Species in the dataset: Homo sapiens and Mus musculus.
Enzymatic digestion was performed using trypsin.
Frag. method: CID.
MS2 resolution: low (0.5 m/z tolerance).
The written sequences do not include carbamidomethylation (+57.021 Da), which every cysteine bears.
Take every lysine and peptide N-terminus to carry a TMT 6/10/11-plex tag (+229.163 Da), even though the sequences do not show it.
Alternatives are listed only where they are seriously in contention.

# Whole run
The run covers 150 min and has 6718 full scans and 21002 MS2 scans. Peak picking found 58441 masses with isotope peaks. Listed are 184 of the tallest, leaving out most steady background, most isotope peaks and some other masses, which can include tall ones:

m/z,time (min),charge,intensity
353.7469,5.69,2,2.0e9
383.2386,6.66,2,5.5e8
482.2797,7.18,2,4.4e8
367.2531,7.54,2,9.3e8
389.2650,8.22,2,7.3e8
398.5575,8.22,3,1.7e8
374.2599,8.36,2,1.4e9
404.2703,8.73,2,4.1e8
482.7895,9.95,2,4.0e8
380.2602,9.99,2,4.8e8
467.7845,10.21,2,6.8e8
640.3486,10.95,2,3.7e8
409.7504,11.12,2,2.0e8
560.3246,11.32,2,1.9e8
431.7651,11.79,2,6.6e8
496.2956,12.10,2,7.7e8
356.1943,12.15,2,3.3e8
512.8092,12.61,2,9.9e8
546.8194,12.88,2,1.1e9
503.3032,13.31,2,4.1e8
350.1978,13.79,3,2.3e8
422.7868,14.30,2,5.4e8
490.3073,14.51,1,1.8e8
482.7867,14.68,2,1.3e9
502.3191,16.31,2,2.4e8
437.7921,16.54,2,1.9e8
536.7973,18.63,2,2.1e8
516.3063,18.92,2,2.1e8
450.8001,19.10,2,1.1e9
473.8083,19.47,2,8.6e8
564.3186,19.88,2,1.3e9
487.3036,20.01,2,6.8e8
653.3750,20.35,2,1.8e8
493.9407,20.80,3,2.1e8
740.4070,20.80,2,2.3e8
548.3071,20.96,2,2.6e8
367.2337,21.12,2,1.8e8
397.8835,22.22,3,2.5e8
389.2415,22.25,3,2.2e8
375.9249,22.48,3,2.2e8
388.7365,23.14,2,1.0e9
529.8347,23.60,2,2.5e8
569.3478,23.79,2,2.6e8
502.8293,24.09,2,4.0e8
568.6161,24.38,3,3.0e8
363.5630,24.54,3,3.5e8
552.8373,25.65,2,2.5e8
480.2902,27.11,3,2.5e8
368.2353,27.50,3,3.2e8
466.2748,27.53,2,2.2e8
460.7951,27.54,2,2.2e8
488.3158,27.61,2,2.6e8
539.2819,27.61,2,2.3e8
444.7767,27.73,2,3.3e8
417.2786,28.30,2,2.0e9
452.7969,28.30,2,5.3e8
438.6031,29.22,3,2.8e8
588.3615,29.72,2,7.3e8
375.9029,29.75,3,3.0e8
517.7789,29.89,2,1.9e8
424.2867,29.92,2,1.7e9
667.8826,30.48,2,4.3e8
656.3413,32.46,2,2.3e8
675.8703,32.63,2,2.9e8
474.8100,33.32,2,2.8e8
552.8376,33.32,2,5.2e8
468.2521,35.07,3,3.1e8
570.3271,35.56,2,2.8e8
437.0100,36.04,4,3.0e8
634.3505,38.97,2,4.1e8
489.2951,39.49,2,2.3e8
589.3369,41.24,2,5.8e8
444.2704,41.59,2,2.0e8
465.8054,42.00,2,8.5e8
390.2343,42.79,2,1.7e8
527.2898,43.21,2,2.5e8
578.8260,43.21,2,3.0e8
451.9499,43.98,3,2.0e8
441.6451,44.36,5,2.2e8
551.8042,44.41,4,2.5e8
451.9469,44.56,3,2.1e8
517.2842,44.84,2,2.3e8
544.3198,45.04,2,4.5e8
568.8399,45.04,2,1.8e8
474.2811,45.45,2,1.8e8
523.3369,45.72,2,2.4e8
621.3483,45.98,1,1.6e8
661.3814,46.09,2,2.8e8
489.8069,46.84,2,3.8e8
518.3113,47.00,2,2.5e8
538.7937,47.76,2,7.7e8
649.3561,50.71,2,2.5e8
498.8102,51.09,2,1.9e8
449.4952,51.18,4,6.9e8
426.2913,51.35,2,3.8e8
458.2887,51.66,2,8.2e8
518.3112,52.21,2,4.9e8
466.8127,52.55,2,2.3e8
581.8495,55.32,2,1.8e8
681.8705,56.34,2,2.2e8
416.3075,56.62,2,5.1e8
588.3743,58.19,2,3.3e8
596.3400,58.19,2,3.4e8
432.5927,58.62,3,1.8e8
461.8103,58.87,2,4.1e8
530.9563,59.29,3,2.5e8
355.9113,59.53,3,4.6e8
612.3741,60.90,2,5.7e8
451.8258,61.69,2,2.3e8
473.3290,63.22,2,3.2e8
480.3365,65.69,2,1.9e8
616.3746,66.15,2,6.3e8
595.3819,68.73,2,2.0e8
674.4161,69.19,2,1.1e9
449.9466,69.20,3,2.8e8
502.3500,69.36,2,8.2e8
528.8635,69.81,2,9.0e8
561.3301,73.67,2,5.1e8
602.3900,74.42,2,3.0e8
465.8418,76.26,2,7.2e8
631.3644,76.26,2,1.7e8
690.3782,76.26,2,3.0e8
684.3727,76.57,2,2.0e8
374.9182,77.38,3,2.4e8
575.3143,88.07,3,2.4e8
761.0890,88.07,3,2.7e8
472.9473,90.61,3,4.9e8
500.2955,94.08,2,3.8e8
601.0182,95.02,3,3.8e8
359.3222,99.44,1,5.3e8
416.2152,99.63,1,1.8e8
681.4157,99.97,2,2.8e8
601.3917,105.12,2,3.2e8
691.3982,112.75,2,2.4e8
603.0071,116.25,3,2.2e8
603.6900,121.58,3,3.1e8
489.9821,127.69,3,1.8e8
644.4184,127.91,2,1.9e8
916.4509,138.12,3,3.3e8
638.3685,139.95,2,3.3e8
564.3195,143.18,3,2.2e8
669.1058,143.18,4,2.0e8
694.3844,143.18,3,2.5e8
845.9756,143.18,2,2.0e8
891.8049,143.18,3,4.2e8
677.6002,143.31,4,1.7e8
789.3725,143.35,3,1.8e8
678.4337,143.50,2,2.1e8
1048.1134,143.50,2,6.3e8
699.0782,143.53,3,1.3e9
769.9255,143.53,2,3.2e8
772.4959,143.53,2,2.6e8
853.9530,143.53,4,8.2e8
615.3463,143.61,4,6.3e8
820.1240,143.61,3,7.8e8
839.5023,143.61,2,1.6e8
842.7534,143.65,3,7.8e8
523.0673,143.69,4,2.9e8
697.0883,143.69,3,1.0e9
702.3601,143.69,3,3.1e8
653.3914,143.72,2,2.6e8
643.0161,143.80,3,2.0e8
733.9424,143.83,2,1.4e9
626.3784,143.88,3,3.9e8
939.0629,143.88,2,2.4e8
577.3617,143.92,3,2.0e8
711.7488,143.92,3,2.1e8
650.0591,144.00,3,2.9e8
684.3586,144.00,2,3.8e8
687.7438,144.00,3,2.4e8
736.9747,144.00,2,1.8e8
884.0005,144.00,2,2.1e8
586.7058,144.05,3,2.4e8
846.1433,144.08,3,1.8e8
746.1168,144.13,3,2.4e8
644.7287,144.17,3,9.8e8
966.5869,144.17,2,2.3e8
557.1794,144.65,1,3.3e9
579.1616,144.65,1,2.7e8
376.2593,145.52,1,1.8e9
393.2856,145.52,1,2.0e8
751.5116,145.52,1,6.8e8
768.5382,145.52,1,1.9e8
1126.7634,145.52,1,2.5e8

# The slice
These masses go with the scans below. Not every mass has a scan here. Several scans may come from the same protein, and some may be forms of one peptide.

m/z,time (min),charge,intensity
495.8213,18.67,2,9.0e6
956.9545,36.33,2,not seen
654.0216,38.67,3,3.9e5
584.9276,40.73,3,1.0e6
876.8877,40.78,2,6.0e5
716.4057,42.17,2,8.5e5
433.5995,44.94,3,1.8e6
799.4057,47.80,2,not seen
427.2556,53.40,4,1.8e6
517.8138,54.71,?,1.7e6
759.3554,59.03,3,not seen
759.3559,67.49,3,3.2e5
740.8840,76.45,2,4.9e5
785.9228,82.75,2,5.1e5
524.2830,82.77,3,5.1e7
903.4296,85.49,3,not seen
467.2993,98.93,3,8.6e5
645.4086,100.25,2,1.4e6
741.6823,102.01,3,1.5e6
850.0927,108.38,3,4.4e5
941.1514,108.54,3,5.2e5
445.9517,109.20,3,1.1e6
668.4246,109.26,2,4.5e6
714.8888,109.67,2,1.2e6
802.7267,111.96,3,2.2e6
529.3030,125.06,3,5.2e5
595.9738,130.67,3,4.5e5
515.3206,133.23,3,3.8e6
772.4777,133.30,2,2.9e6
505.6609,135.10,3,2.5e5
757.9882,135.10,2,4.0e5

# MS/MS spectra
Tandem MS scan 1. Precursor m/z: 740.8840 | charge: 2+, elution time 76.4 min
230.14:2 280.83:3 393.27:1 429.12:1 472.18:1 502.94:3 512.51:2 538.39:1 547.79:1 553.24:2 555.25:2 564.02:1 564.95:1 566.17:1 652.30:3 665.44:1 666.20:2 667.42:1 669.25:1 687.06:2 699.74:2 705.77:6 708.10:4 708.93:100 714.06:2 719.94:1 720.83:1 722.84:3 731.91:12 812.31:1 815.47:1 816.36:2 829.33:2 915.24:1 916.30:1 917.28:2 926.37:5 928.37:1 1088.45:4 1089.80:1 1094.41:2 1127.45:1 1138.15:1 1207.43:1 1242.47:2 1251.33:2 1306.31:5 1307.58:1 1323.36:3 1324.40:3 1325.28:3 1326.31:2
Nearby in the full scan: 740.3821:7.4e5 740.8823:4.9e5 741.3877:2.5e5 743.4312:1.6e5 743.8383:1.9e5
Best hit: YCVCNPALVR - 99%
Peak assignments: 731.91 prec-H2O++ | 829.33 y7 | 926.37 b5 | 1088.45 y9

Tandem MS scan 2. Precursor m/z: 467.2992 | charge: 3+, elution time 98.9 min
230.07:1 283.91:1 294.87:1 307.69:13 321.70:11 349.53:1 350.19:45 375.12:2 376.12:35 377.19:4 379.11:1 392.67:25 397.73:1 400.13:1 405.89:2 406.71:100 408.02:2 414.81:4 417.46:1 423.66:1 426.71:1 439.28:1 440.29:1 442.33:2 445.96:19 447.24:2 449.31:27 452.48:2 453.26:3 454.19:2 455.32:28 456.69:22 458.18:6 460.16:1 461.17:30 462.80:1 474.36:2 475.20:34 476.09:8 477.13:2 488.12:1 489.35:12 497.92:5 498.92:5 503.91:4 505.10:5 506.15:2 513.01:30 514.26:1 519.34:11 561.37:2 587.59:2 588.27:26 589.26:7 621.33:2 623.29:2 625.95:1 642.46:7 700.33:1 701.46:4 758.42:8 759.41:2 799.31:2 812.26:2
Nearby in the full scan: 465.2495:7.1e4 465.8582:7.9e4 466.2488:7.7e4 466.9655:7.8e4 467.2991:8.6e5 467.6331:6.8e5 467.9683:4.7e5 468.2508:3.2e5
Best hit: QFHGLLVK - 98%
Peak assignments: 321.70 b3++ | 350.19 b4++ | 376.12 y1 | 377.19 y1 13C | 406.71 b5++ | 458.18 y2-NH3 | 461.17 prec-H2O+++ | 475.20 y2 | 476.09 y2 13C | 505.10 b2 | 506.15 b2 13C | 513.01 b7++ | 588.27 y3 | 589.26 y3 13C | 701.46 y4 | 758.42 y5 | 759.41 y5 13C

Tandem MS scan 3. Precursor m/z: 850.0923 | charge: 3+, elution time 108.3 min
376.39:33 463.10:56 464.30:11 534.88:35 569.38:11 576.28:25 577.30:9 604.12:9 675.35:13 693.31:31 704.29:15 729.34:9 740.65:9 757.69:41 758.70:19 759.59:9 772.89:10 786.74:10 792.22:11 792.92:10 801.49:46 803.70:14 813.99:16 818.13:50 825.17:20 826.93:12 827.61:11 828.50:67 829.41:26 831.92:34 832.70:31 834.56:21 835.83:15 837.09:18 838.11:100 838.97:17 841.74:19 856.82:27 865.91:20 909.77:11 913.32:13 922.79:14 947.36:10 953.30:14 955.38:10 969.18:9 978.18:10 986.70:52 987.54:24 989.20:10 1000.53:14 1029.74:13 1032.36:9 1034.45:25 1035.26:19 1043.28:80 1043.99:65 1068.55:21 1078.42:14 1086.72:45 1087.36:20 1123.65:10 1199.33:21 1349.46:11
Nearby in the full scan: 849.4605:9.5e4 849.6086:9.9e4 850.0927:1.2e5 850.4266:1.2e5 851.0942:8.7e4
Best hit: SHN(+0.98)ASIIDMGEESENQLSK - 90%
Peak assignments: 376.39 y1 | 463.10 y2 | 534.88 b8++ | 569.38 b3 | 576.28 y3 | 577.30 y3 13C | 675.35 y10++ | 693.31 b11++ | 704.29 y4 | 740.65 y11++ | 757.69 b12++ | 801.49 b13++ | 818.13 y5 | 856.82 b14-H2O++ | 865.91 b14++ | 922.79 b15++ | 947.36 y6 | 953.30 b7 | 955.38 y15++ | 986.70 b16++ | 1034.45 y7 | 1035.26 y7 13C | 1043.28 b17++ | 1068.55 b8 | 1086.72 b18++ | 1199.33 b9 | 1349.46 y10

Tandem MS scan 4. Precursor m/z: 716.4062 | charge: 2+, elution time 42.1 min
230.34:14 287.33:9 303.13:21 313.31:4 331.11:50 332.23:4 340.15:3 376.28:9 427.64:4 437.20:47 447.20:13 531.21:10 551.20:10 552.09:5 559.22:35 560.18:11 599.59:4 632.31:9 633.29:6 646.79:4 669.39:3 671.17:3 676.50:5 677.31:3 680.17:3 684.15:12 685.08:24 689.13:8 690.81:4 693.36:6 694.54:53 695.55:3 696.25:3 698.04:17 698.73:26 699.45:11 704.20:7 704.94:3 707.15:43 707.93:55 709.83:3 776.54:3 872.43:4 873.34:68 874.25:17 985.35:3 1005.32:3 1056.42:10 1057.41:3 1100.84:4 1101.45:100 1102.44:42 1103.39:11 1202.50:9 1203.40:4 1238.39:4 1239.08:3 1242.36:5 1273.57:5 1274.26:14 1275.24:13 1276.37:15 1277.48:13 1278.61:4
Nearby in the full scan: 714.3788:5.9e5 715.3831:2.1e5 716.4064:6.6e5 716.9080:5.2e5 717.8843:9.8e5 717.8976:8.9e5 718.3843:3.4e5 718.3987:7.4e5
Best hit: TPMPGSGQAK - 98%
Peak assignments: 303.13 a1 | 331.11 b1 | 376.28 y1 | 437.20 y7++ | 447.20 y2 | 531.21 a3 | 551.20 y9++ | 559.22 b3 | 560.18 b3 13C | 632.31 y4 | 696.25 b5-NH3 | 707.15 prec-H2O++ | 873.34 y7 | 874.25 y7 13C | 985.35 b8 | 1056.42 b9 | 1057.41 b9 13C | 1101.45 y9 | 1102.44 y9 13C

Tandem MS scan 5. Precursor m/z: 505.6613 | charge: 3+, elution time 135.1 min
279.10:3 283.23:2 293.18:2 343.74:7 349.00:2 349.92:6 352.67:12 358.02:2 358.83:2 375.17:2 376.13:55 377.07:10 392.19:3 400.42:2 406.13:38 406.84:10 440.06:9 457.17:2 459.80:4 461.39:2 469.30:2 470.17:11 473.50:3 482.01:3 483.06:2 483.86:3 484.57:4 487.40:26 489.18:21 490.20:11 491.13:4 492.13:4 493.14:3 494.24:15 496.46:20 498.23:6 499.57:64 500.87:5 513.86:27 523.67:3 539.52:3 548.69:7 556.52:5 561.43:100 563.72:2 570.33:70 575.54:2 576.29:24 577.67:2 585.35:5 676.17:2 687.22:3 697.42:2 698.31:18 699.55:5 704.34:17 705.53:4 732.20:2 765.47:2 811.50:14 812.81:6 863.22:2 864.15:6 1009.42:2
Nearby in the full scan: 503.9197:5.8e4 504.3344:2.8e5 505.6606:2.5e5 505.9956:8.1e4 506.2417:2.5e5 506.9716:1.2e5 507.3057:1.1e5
Best hit: NLQLIQSIK - 99%
Peak assignments: 352.67 y4++ | 376.13 y1 | 377.07 y1 13C | 406.13 b5++ | 457.17 b2 | 470.17 b6++ | 489.18 y2 | 499.57 prec-H2O+++ | 513.86 b7++ | 561.43 b8-H2O++ | 570.33 b8++ | 576.29 y3 | 585.35 b3 | 698.31 b4 | 704.34 y4 | 705.53 y4 13C | 811.50 b5

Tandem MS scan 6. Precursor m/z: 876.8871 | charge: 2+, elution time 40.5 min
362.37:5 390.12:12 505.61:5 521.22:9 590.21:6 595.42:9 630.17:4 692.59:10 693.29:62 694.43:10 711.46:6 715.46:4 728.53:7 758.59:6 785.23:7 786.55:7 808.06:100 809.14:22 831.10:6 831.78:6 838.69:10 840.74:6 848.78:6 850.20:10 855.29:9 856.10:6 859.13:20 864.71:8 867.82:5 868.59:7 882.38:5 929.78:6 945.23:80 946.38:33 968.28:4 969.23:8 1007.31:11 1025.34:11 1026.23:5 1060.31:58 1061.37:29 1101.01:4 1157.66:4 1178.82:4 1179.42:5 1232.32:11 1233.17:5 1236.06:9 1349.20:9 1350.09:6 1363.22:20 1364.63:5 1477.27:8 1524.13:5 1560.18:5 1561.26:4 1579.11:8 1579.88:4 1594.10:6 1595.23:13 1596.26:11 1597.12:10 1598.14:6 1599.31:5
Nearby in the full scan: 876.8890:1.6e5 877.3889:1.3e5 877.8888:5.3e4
Best hit: CMGDDCGPGGIQTR - 99%
Peak assignments: 390.12 b1 | 521.22 b2 | 693.29 b4 | 694.43 b4 13C | 785.23 y8 | 808.06 b5 | 809.14 b5 13C | 867.82 prec-H2O++ | 945.23 y9 | 946.38 y9 13C | 968.28 b6 | 1007.31 b7-H2O | 1025.34 b7 | 1026.23 b7 13C | 1060.31 y10 | 1061.37 y10 13C | 1179.42 b9 | 1232.32 y12 | 1233.17 y12 13C | 1236.06 b10 | 1349.20 b11 | 1350.09 b11 13C | 1363.22 y13 | 1477.27 b12

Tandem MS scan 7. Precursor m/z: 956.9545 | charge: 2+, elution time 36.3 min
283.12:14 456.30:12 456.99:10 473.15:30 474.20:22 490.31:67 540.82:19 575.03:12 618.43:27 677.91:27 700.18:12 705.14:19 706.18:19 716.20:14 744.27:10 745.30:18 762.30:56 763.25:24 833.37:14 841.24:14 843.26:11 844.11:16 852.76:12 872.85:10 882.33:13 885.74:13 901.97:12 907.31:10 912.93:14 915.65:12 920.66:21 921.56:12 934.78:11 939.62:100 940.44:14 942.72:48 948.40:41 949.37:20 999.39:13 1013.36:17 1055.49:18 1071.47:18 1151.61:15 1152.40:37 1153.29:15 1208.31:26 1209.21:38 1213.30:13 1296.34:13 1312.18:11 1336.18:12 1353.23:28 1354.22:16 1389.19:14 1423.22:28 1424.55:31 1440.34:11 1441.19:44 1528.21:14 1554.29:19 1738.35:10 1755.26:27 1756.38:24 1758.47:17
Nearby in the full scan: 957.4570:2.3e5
Best hit: MEAGSGPPGGPGSESPNR - 90%
Peak assignments: 473.15 y4 | 490.31 b2 | 618.43 b4 | 705.14 b5 | 744.27 b6-H2O | 762.30 b6 | 763.25 b6 13C | 841.24 b7-H2O | 843.26 y8 | 882.33 y9-H2O | 1013.36 b9 | 1151.61 y12 | 1208.31 y13

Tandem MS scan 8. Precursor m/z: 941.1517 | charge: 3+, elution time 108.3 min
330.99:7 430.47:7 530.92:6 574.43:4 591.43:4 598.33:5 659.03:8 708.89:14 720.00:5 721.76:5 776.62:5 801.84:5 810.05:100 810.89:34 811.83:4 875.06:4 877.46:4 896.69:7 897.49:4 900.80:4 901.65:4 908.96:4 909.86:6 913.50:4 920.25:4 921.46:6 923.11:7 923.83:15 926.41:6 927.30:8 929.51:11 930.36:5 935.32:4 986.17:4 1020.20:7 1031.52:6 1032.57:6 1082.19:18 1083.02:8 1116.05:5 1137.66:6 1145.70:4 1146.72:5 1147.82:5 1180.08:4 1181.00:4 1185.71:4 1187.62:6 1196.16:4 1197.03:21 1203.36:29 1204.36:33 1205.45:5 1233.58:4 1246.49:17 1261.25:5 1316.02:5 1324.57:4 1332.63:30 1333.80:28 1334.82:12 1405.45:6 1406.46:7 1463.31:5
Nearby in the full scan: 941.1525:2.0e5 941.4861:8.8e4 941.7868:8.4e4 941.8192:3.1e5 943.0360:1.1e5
Best hit: TVTQPFQGDGRPCPSLMEQSK - 99%
Peak assignments: 330.99 b1 | 659.03 b4 | 708.89 b11++ | 810.05 y12++ | 929.51 b15++ | 1031.52 b7 | 1082.19 y17++ | 1116.05 b18++ | 1180.08 b19++ | 1197.03 y19++ | 1203.36 b9 | 1246.49 y20++ | 1405.45 y10

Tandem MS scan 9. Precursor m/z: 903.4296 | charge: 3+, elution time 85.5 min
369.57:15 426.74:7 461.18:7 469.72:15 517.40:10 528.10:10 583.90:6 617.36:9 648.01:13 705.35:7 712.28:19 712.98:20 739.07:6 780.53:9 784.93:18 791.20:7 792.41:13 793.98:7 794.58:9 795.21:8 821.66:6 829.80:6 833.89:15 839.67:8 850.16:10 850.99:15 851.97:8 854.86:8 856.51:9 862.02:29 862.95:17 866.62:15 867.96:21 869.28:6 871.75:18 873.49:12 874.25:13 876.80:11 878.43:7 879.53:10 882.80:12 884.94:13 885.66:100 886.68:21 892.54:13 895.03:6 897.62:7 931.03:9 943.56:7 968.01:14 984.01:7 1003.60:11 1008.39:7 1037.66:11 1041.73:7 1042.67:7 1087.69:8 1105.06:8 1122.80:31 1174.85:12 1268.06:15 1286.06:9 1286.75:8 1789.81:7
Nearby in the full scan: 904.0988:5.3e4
Best hit: QAATHISLDQEYDSESSQQWR - 99%
Peak assignments: 469.72 b7++ | 583.90 b9++ | 617.36 y4 | 648.01 b10++ | 712.28 b11++ | 791.20 y6 | 793.98 b12++ | 829.80 y13++ | 885.66 y14++ | 895.03 b14++ | 897.62 prec-H2O+++ | 1037.66 b17-H2O++ | 1105.06 y18++ | 1122.80 y9 | 1174.85 b19++ | 1268.06 b20++

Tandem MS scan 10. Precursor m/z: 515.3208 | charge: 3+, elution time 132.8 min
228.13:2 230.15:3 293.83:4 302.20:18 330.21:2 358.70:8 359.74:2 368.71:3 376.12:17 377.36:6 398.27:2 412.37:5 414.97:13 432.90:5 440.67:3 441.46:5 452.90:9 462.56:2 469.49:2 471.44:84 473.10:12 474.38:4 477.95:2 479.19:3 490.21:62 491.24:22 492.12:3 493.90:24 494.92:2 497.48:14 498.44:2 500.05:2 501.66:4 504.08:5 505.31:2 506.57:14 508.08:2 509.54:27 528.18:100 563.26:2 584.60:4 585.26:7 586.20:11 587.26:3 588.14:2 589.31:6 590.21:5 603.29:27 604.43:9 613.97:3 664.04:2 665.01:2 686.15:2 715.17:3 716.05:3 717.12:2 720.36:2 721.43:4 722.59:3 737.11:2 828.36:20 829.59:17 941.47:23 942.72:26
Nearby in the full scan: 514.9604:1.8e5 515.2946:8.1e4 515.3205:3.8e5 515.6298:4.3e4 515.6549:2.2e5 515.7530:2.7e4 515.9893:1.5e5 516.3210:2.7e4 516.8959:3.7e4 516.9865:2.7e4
Best hit: LQDELLLNK - 90%
Peak assignments: 302.20 y3++ | 358.70 y4++ | 376.12 y1 | 414.97 b5++ or y5++ | 471.44 b6++ | 473.10 y2-NH3 | 490.21 y2 | 491.24 y2 13C | 509.54 prec-H2O+++ | 528.18 b7++ | 586.20 b3 | 587.26 b3 13C | 603.29 y3 | 604.43 y3 13C | 828.36 b5 | 941.47 b6

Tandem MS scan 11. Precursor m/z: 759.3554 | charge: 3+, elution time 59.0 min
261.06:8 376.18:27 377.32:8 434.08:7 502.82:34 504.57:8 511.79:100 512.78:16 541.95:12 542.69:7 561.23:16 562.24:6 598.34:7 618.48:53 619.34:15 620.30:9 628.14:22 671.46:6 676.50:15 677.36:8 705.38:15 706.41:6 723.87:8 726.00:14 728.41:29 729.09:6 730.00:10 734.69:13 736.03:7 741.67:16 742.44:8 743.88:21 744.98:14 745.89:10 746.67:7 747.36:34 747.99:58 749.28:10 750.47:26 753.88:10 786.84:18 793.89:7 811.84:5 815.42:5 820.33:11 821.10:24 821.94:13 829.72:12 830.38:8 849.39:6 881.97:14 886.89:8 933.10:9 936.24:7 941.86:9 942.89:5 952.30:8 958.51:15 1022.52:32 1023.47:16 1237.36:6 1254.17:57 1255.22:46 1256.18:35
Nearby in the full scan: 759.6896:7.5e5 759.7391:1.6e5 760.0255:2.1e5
Best hit: MGGGGTMNM(+15.99)GDPYGSGGQK - 75%; or M(+15.99)GGGGTMNMGDPYGSGGQK - 15%; or MGGGGTM(+15.99)NMGDPYGSGGQK - 10%
Localization is not certain.
Peak assignments (top candidate): 376.18 y1 | 377.32 y1 13C | 511.79 y8++ | 541.95 b9++ | 561.23 y3 | 562.24 y3 13C | 618.48 y4 | 619.34 y4 13C | 628.14 b11++ | 671.46 y11++ | 676.50 b12++ | 705.38 y5 | 706.41 y5 13C | 728.41 y12++ | 793.89 y13++ | 829.72 b15++ | 849.39 b16-H2O++ | 886.89 b17++ | 941.86 b18-H2O++ | 958.51 y18++ | 1022.52 y8 | 1023.47 y8 13C | 1237.36 b11-NH3

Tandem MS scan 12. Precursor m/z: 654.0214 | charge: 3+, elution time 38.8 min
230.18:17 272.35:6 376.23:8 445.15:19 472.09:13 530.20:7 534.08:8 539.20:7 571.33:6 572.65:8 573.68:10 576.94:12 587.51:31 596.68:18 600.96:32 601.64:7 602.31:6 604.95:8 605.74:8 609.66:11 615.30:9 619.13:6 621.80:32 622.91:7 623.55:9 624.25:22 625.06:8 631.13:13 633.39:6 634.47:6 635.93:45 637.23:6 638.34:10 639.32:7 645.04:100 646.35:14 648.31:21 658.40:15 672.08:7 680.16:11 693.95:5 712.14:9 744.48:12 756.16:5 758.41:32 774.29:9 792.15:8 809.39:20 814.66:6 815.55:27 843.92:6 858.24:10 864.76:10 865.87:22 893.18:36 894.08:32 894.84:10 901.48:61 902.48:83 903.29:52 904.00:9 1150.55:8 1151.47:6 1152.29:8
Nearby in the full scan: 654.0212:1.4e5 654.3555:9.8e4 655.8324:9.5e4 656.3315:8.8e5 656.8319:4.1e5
Best hit: IEENQKDAENVGR - 99%
Peak assignments: 445.15 y4 | 472.09 b2 | 600.96 b6++ or b3 | 623.55 y9++ | 645.04 y6 | 658.40 b7++ | 680.16 y10++ | 693.95 b8++ | 758.41 b9++ | 809.39 y12++ | 815.55 b10++ | 864.76 b11++ | 893.18 b12++

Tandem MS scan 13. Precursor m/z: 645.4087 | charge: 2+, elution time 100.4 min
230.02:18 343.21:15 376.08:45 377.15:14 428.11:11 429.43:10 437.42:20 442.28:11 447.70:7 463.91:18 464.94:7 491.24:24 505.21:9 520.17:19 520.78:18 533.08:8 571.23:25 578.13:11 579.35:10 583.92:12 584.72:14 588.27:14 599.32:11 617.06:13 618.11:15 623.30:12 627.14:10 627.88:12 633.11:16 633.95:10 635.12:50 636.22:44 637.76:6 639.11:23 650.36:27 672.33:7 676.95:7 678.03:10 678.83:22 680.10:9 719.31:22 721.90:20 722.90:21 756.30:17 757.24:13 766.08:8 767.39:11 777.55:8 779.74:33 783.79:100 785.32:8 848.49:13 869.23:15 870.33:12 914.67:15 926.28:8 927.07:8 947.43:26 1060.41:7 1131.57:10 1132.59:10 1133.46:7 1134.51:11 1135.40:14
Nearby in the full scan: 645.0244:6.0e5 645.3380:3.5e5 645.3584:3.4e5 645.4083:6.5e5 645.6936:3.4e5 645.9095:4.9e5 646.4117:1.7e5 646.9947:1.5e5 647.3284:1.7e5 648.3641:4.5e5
Best hit: IVETIEK - 40%; or LVETLEK - 40%; or LVELTEK - 20%
Peak assignments (top candidate): 343.21 b1 | 376.08 y1 | 377.15 y1 13C | 442.28 b2 | 505.21 y2 | 571.23 b3 | 618.11 y3 | 672.33 b4 | 719.31 y4 | 767.39 b5-H2O | 785.32 b5 | 848.49 y5 | 947.43 y6

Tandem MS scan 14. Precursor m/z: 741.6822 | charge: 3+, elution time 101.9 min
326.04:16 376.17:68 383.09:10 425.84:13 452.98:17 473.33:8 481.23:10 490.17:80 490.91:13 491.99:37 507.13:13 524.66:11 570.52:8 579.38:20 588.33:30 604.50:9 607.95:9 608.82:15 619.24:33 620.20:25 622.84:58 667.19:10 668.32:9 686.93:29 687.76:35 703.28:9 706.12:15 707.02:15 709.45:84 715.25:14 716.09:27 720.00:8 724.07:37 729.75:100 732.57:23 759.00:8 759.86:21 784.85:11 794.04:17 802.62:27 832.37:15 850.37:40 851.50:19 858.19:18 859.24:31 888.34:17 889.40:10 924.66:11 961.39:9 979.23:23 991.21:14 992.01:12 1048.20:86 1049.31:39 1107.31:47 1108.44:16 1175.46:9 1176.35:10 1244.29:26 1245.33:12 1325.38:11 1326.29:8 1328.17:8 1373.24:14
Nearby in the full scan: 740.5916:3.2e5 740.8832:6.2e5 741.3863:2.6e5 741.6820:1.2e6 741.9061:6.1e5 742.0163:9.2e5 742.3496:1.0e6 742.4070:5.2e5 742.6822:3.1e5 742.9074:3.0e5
Best hit: FCGM(+15.99)FCPVEGSSENK - 99%
Peak assignments: 376.17 y1 | 425.84 y6++ | 490.17 y2 | 588.33 y9++ | 619.24 y3 | 622.84 b8++ | 687.76 b9++ | 706.12 y4 | 716.09 b10++ | 802.62 b12++ | 832.37 y6-H2O | 850.37 y6 | 851.50 y6 13C | 858.19 b13-H2O++ | 888.34 b5 | 889.40 b5 13C | 924.66 b14++ | 979.23 y7 | 1048.20 b6 | 1049.31 b6 13C | 1175.46 y9 | 1244.29 b8 | 1245.33 b8 13C

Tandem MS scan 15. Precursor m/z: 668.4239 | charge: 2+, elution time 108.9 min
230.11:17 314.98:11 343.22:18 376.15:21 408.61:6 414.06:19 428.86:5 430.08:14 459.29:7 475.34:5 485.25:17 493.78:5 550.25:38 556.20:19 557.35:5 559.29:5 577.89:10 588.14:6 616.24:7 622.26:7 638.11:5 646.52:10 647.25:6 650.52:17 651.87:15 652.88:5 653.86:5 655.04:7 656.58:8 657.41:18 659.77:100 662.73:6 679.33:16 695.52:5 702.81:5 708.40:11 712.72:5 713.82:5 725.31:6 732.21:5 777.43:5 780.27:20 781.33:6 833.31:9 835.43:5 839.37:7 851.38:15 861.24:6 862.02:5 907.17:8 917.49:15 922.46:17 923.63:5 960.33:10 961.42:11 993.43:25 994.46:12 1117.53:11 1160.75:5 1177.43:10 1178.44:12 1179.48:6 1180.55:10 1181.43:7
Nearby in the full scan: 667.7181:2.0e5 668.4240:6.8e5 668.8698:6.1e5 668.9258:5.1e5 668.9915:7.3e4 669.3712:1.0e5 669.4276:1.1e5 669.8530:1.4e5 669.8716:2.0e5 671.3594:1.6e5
Best hit: IAAATGFVK - 99%
Peak assignments: 343.22 b1 | 376.15 y1 | 414.06 b2 | 475.34 y2 | 485.25 b3 | 556.20 b4 | 557.35 b4 13C | 622.26 y3 | 657.41 b5 | 659.77 prec-H2O++ | 679.33 y4 | 780.27 y5 | 781.33 y5 13C | 833.31 y6-H2O or a7 | 851.38 y6 | 922.46 y7 | 923.63 y7 13C | 960.33 b8 | 993.43 y8 | 994.46 y8 13C

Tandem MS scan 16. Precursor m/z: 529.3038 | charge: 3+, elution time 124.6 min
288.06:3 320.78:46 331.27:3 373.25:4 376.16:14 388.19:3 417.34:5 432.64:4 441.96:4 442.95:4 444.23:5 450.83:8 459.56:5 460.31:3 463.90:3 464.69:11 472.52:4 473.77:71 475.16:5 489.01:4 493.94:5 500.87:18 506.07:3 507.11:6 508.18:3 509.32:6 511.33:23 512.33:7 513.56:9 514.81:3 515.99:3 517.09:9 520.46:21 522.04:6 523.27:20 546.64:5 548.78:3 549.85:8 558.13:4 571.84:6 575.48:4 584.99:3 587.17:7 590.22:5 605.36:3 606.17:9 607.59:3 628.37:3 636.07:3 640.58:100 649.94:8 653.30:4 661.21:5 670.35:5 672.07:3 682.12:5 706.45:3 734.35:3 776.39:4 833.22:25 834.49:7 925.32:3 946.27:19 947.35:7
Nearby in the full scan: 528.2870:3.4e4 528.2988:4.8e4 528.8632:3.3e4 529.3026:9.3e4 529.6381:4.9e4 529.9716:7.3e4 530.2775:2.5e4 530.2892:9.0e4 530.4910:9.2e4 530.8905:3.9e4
Best hit: MQTADGLPVGVLR - 99%
Peak assignments: 288.06 y2 | 320.78 y6++ | 444.23 y4 | 464.69 b7-H2O++ | 473.77 b7++ | 489.01 b2 | 513.56 b8-H2O++ or b8-NH3++ | 523.27 prec-H2O+++ | 590.22 b3 | 640.58 b11-H2O++ or y6 | 661.21 b4 | 776.39 b5 | 833.22 b6 | 925.32 y9 | 946.27 b7 | 947.35 b7 13C

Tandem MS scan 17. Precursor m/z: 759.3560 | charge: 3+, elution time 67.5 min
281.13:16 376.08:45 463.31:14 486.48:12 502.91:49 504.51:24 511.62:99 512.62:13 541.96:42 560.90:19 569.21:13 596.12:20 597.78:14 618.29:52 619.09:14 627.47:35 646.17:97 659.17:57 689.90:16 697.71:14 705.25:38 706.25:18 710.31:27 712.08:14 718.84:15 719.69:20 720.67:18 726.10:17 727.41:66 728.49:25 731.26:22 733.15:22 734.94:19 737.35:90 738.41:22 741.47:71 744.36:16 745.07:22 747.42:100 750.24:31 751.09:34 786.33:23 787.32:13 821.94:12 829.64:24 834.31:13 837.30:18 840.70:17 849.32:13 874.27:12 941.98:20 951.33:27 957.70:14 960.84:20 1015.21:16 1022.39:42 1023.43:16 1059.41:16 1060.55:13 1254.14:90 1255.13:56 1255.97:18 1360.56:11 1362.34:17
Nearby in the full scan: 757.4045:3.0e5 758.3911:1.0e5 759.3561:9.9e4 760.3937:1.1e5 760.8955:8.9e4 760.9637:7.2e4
Best hit: MGGGGTM(+15.99)NMGDPYGSGGQK - 40%; or M(+15.99)GGGGTMNMGDPYGSGGQK - 35%; or MGGGGTMNM(+15.99)GDPYGSGGQK - 25%
Localization is not certain.
Peak assignments (top candidate): 281.13 y3++ | 376.08 y1 | 463.31 y7++ | 511.62 y8++ | 541.96 b9++ | 569.21 y9++ | 597.78 y10++ | 618.29 y4 | 619.09 y4 13C | 627.47 b11++ | 705.25 y5 | 706.25 y5 13C | 786.33 b14++ | 829.64 b15++ | 837.30 b7 | 849.32 b16-H2O++ | 941.98 b18-H2O++ | 951.33 b8 | 1022.39 y8 | 1023.43 y8 13C

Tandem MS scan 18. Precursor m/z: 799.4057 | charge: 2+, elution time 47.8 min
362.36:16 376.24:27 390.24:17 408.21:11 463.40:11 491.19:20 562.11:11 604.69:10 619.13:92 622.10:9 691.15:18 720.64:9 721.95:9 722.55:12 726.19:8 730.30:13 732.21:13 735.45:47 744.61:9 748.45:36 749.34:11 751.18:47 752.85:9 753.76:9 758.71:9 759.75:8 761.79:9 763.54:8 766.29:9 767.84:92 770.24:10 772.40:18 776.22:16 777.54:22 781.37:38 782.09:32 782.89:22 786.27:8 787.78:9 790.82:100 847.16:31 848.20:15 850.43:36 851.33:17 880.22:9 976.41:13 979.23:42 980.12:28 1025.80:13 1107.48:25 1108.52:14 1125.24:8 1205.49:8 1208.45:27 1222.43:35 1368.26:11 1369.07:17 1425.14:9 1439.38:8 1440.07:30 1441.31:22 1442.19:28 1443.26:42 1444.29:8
Best hit: CTMEVEGGEK - 99%
Peak assignments: 376.24 y1 | 390.24 b1 | 491.19 b2 | 562.11 y3 | 604.69 y9++ | 619.13 y4 | 622.10 b3 | 730.30 y5-H2O | 748.45 y5 | 749.34 y5 13C | 751.18 b4 | 847.16 y6 | 848.20 y6 13C | 850.43 b5 | 851.33 b5 13C | 976.41 y7 | 979.23 b6 | 980.12 b6 13C | 1107.48 y8 | 1108.52 y8 13C | 1208.45 y9 | 1222.43 b9

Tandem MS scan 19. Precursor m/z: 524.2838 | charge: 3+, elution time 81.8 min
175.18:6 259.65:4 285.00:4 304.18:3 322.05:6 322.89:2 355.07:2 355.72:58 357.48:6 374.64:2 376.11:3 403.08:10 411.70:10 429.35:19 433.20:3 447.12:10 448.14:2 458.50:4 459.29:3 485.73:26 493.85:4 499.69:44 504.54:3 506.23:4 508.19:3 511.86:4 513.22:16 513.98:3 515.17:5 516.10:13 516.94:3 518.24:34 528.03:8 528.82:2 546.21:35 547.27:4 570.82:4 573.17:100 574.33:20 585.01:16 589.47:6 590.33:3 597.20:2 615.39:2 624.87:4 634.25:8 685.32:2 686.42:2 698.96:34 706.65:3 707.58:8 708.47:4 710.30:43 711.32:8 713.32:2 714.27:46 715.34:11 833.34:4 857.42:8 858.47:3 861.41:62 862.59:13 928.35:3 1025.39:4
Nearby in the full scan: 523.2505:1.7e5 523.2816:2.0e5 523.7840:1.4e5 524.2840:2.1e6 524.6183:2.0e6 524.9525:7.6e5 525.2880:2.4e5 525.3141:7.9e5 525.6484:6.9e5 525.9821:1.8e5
Best hit: GCVPAFHGIVER - 99%
Peak assignments: 355.72 y6++ | 403.08 y3 | 429.35 y7++ | 447.12 b2 | 448.14 b2 13C | 499.69 b7++ | 513.22 y9++ | 516.10 y4 | 516.94 y4 13C | 546.21 b3 | 547.27 b3 13C | 573.17 y5 | 574.33 y5 13C | 585.01 b9++ | 698.96 b11++ | 710.30 y6 | 711.32 y6 13C | 714.27 b5 | 715.34 b5 13C | 857.42 y7 | 858.47 y7 13C | 861.41 b6 | 862.59 b6 13C | 928.35 y8 | 1025.39 y9

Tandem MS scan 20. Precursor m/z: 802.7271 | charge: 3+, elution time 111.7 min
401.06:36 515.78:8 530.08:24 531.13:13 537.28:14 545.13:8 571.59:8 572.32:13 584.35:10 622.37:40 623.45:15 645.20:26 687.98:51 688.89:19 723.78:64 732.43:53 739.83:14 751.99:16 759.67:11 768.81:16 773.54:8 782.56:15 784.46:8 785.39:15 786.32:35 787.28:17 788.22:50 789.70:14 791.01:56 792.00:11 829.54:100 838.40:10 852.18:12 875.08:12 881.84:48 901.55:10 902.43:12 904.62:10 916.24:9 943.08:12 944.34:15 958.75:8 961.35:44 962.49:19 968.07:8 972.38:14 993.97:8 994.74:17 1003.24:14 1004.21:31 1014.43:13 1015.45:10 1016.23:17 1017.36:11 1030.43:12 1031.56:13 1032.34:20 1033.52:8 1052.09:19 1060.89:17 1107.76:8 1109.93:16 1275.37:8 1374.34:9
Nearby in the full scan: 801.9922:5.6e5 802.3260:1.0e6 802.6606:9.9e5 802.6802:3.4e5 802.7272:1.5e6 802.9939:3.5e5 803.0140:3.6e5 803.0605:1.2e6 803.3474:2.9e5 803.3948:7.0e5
Best hit: ADPAFGLESSGIAGTASDEPER - 99%
Peak assignments: 401.06 y3 | 515.78 b8++ | 530.08 y4 | 584.35 b4 | 622.37 b11-H2O++ | 645.20 y5 | 687.98 b12++ | 723.78 b13++ | 732.43 y6 | 751.99 b14++ | 788.22 b6 | 838.40 y17++ or b16++ | 881.84 b17++ | 901.55 b7 | 944.34 y9-NH3 | 961.35 y9 | 962.49 y9 13C | 1003.24 b19++ | 1014.43 y10-H2O | 1015.45 y10-H2O 13C | 1030.43 b8 | 1032.34 y10 | 1033.52 y10 13C | 1052.09 b20++

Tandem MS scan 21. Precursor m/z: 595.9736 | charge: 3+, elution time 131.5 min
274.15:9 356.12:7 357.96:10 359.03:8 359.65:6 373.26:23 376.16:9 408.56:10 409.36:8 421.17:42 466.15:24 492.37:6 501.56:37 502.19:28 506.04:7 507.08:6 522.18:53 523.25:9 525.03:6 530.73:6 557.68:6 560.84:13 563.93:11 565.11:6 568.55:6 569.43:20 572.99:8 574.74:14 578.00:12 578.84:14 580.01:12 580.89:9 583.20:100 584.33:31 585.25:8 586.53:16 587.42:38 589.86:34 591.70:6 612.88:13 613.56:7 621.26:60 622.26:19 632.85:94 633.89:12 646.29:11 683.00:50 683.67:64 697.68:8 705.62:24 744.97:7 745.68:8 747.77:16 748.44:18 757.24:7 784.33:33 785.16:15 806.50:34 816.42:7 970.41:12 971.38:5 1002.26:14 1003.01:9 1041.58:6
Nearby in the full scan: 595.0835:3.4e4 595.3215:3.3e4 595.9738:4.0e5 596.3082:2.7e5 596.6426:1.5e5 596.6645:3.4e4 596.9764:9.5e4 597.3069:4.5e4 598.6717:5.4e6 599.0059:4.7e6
Best hit: PGM(+15.99)DVADAYVTFVR - 55%; or P(+15.99)GMDVADAYVTFVR - 45%
Localization is not certain.
Peak assignments (top candidate): 274.15 y2 | 356.12 a2 | 421.17 y3 | 466.15 b7++ | 501.56 b8++ | 522.18 y4 | 523.25 y4 13C | 583.20 b9++ | 589.86 prec-H2O+++ | 621.26 y5 | 622.26 y5 13C | 632.85 b10++ | 646.29 b4 | 683.67 b11++ | 747.77 b12-H2O++ | 784.33 y6 | 785.16 y6 13C | 806.50 b13++ | 816.42 b6 | 970.41 y8 | 971.38 y8 13C | 1002.26 b8 | 1041.58 y9

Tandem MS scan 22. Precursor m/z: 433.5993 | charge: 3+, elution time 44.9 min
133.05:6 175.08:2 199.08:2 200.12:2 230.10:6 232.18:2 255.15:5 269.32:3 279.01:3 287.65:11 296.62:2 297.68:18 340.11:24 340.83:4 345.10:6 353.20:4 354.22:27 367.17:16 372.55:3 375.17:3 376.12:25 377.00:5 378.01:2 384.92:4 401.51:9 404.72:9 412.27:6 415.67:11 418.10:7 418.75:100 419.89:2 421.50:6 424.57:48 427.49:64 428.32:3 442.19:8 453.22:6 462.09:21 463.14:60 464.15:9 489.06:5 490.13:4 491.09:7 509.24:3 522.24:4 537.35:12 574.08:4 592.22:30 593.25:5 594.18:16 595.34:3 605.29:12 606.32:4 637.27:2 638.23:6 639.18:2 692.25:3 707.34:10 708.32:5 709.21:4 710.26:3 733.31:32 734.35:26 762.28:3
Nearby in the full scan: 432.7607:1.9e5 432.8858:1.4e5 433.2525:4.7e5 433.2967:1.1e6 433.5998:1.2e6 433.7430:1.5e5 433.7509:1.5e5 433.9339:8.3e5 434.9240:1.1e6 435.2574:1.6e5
Best hit: HGIGLESK - 99%
Peak assignments: 297.68 b4++ | 353.20 y4++ | 354.22 b5++ | 367.17 b1 | 376.12 y1 | 377.00 y1 13C | 418.75 b6++ | 427.49 prec-H2O+++ | 462.09 b7++ | 463.14 y2 | 464.15 y2 13C | 509.24 a3 | 537.35 b3 | 592.22 y3 | 593.25 y3 13C | 594.18 b4 | 595.34 b4 13C | 707.34 b5 | 708.32 b5 13C | 762.28 y5

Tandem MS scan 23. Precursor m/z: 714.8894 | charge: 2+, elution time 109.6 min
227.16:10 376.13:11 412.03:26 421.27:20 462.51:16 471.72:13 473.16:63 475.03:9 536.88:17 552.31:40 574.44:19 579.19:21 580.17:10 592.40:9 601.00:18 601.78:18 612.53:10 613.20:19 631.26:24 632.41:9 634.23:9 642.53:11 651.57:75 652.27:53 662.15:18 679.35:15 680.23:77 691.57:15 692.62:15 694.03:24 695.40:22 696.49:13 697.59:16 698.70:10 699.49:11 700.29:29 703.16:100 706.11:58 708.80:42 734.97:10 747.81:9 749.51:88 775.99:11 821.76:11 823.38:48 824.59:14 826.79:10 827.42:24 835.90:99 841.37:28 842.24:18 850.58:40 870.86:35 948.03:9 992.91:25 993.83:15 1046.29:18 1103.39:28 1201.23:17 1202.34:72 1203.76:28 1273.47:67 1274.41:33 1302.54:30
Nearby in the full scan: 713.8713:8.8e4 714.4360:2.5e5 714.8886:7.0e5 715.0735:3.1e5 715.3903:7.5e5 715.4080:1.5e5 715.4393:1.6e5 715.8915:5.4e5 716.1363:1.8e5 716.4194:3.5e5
Best hit: GFLSDTPVGVAH - 99%
Peak assignments: 227.16 y2 | 579.19 y6 | 580.17 y6 13C | 634.23 b4 | 662.15 y7-H2O | 680.23 y7 | 706.11 prec-H2O++ | 749.51 b5 | 1046.29 b8 | 1103.39 b9 | 1202.34 b10 | 1273.47 b11 | 1274.41 b11 13C

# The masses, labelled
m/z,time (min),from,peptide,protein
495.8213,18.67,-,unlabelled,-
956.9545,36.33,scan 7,MEAGSGPPGGPGSESPNR,Iqsec2
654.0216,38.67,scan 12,IEENQKDAENVGR,Cadps
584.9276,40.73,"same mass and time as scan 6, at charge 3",CMGDDCGPGGIQTR,Thsd7a
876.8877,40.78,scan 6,CMGDDCGPGGIQTR,Thsd7a
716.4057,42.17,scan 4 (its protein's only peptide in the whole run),TPMPGSGQAK,Nde1 (rests on one peptide)
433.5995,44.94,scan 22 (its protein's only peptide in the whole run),HGIGLESK,Jph3 (rests on one peptide)
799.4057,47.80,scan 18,CTMEVEGGEK,Cadps (or a close relative)
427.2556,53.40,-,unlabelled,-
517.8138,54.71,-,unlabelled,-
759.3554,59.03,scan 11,MGGGGTMNM(+15.99)GDPYGSGGQK (site uncertain),Sfpq
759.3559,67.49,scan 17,MGGGGTM(+15.99)NMGDPYGSGGQK (site uncertain),Sfpq
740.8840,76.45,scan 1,YCVCNPALVR,Iqsec2
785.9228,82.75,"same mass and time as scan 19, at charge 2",GCVPAFHGIVER,Itpka
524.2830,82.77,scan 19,GCVPAFHGIVER,Itpka
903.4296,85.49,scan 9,QAATHISLDQEYDSESSQQWR,Trappc8
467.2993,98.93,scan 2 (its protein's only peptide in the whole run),QFHGLLVK,Abca2 (rests on one peptide)
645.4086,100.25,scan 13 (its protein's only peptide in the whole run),IVETIEK (only a guess),"Map3k5 (or a close relative), if the peptide is right (rests on one peptide)"
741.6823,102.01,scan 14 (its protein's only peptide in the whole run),FCGM(+15.99)FCPVEGSSENK,Dpysl2 (rests on one peptide)
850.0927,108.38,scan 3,SHN(+0.98)ASIIDMGEESENQLSK,Cadps
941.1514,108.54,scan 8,TVTQPFQGDGRPCPSLMEQSK,Thsd7a
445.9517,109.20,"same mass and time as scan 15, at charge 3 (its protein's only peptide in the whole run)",IAAATGFVK,Snca (rests on one peptide)
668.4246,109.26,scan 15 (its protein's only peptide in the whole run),IAAATGFVK,Snca (rests on one peptide)
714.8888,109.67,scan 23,GFLSDTPVGVAH,Iqsec2
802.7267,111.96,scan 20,ADPAFGLESSGIAGTASDEPER,Smarcc2
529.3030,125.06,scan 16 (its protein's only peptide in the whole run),MQTADGLPVGVLR,Larp6 (rests on one peptide)
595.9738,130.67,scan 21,PGM(+15.99)DVADAYVTFVR (site uncertain),Cadps
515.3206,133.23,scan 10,LQDELLLNK,-
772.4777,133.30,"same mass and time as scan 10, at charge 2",LQDELLLNK,-
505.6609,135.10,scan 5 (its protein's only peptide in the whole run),NLQLIQSIK,Znf598 (rests on one peptide)
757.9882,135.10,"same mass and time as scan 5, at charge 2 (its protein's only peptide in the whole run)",NLQLIQSIK,Znf598 (rests on one peptide)

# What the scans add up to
- Scans 1, 7 and 23: 3 peptides of IQ motif and SEC7 domain-containing protein 2 (Iqsec2, Q5DU25). These scans cover residues 1-18, 769-780 and 854-863 of its 1478 residues.
- Scans 3, 12, 18 and 21: 4 peptides of Calcium-dependent secretion activator 1 (Cadps, Q80TJ1). These scans cover residues 371-389, 419-428, 861-873 and 1227-1240 of its 1355 residues. 1 of the peptides could also come from a close relative.
- Scans 6 and 8: 2 peptides of Thrombospondin type-1 domain-containing protein 7A (Thsd7a, Q69ZU6). These scans cover residues 58-71 and 1301-1321 of its 1645 residues.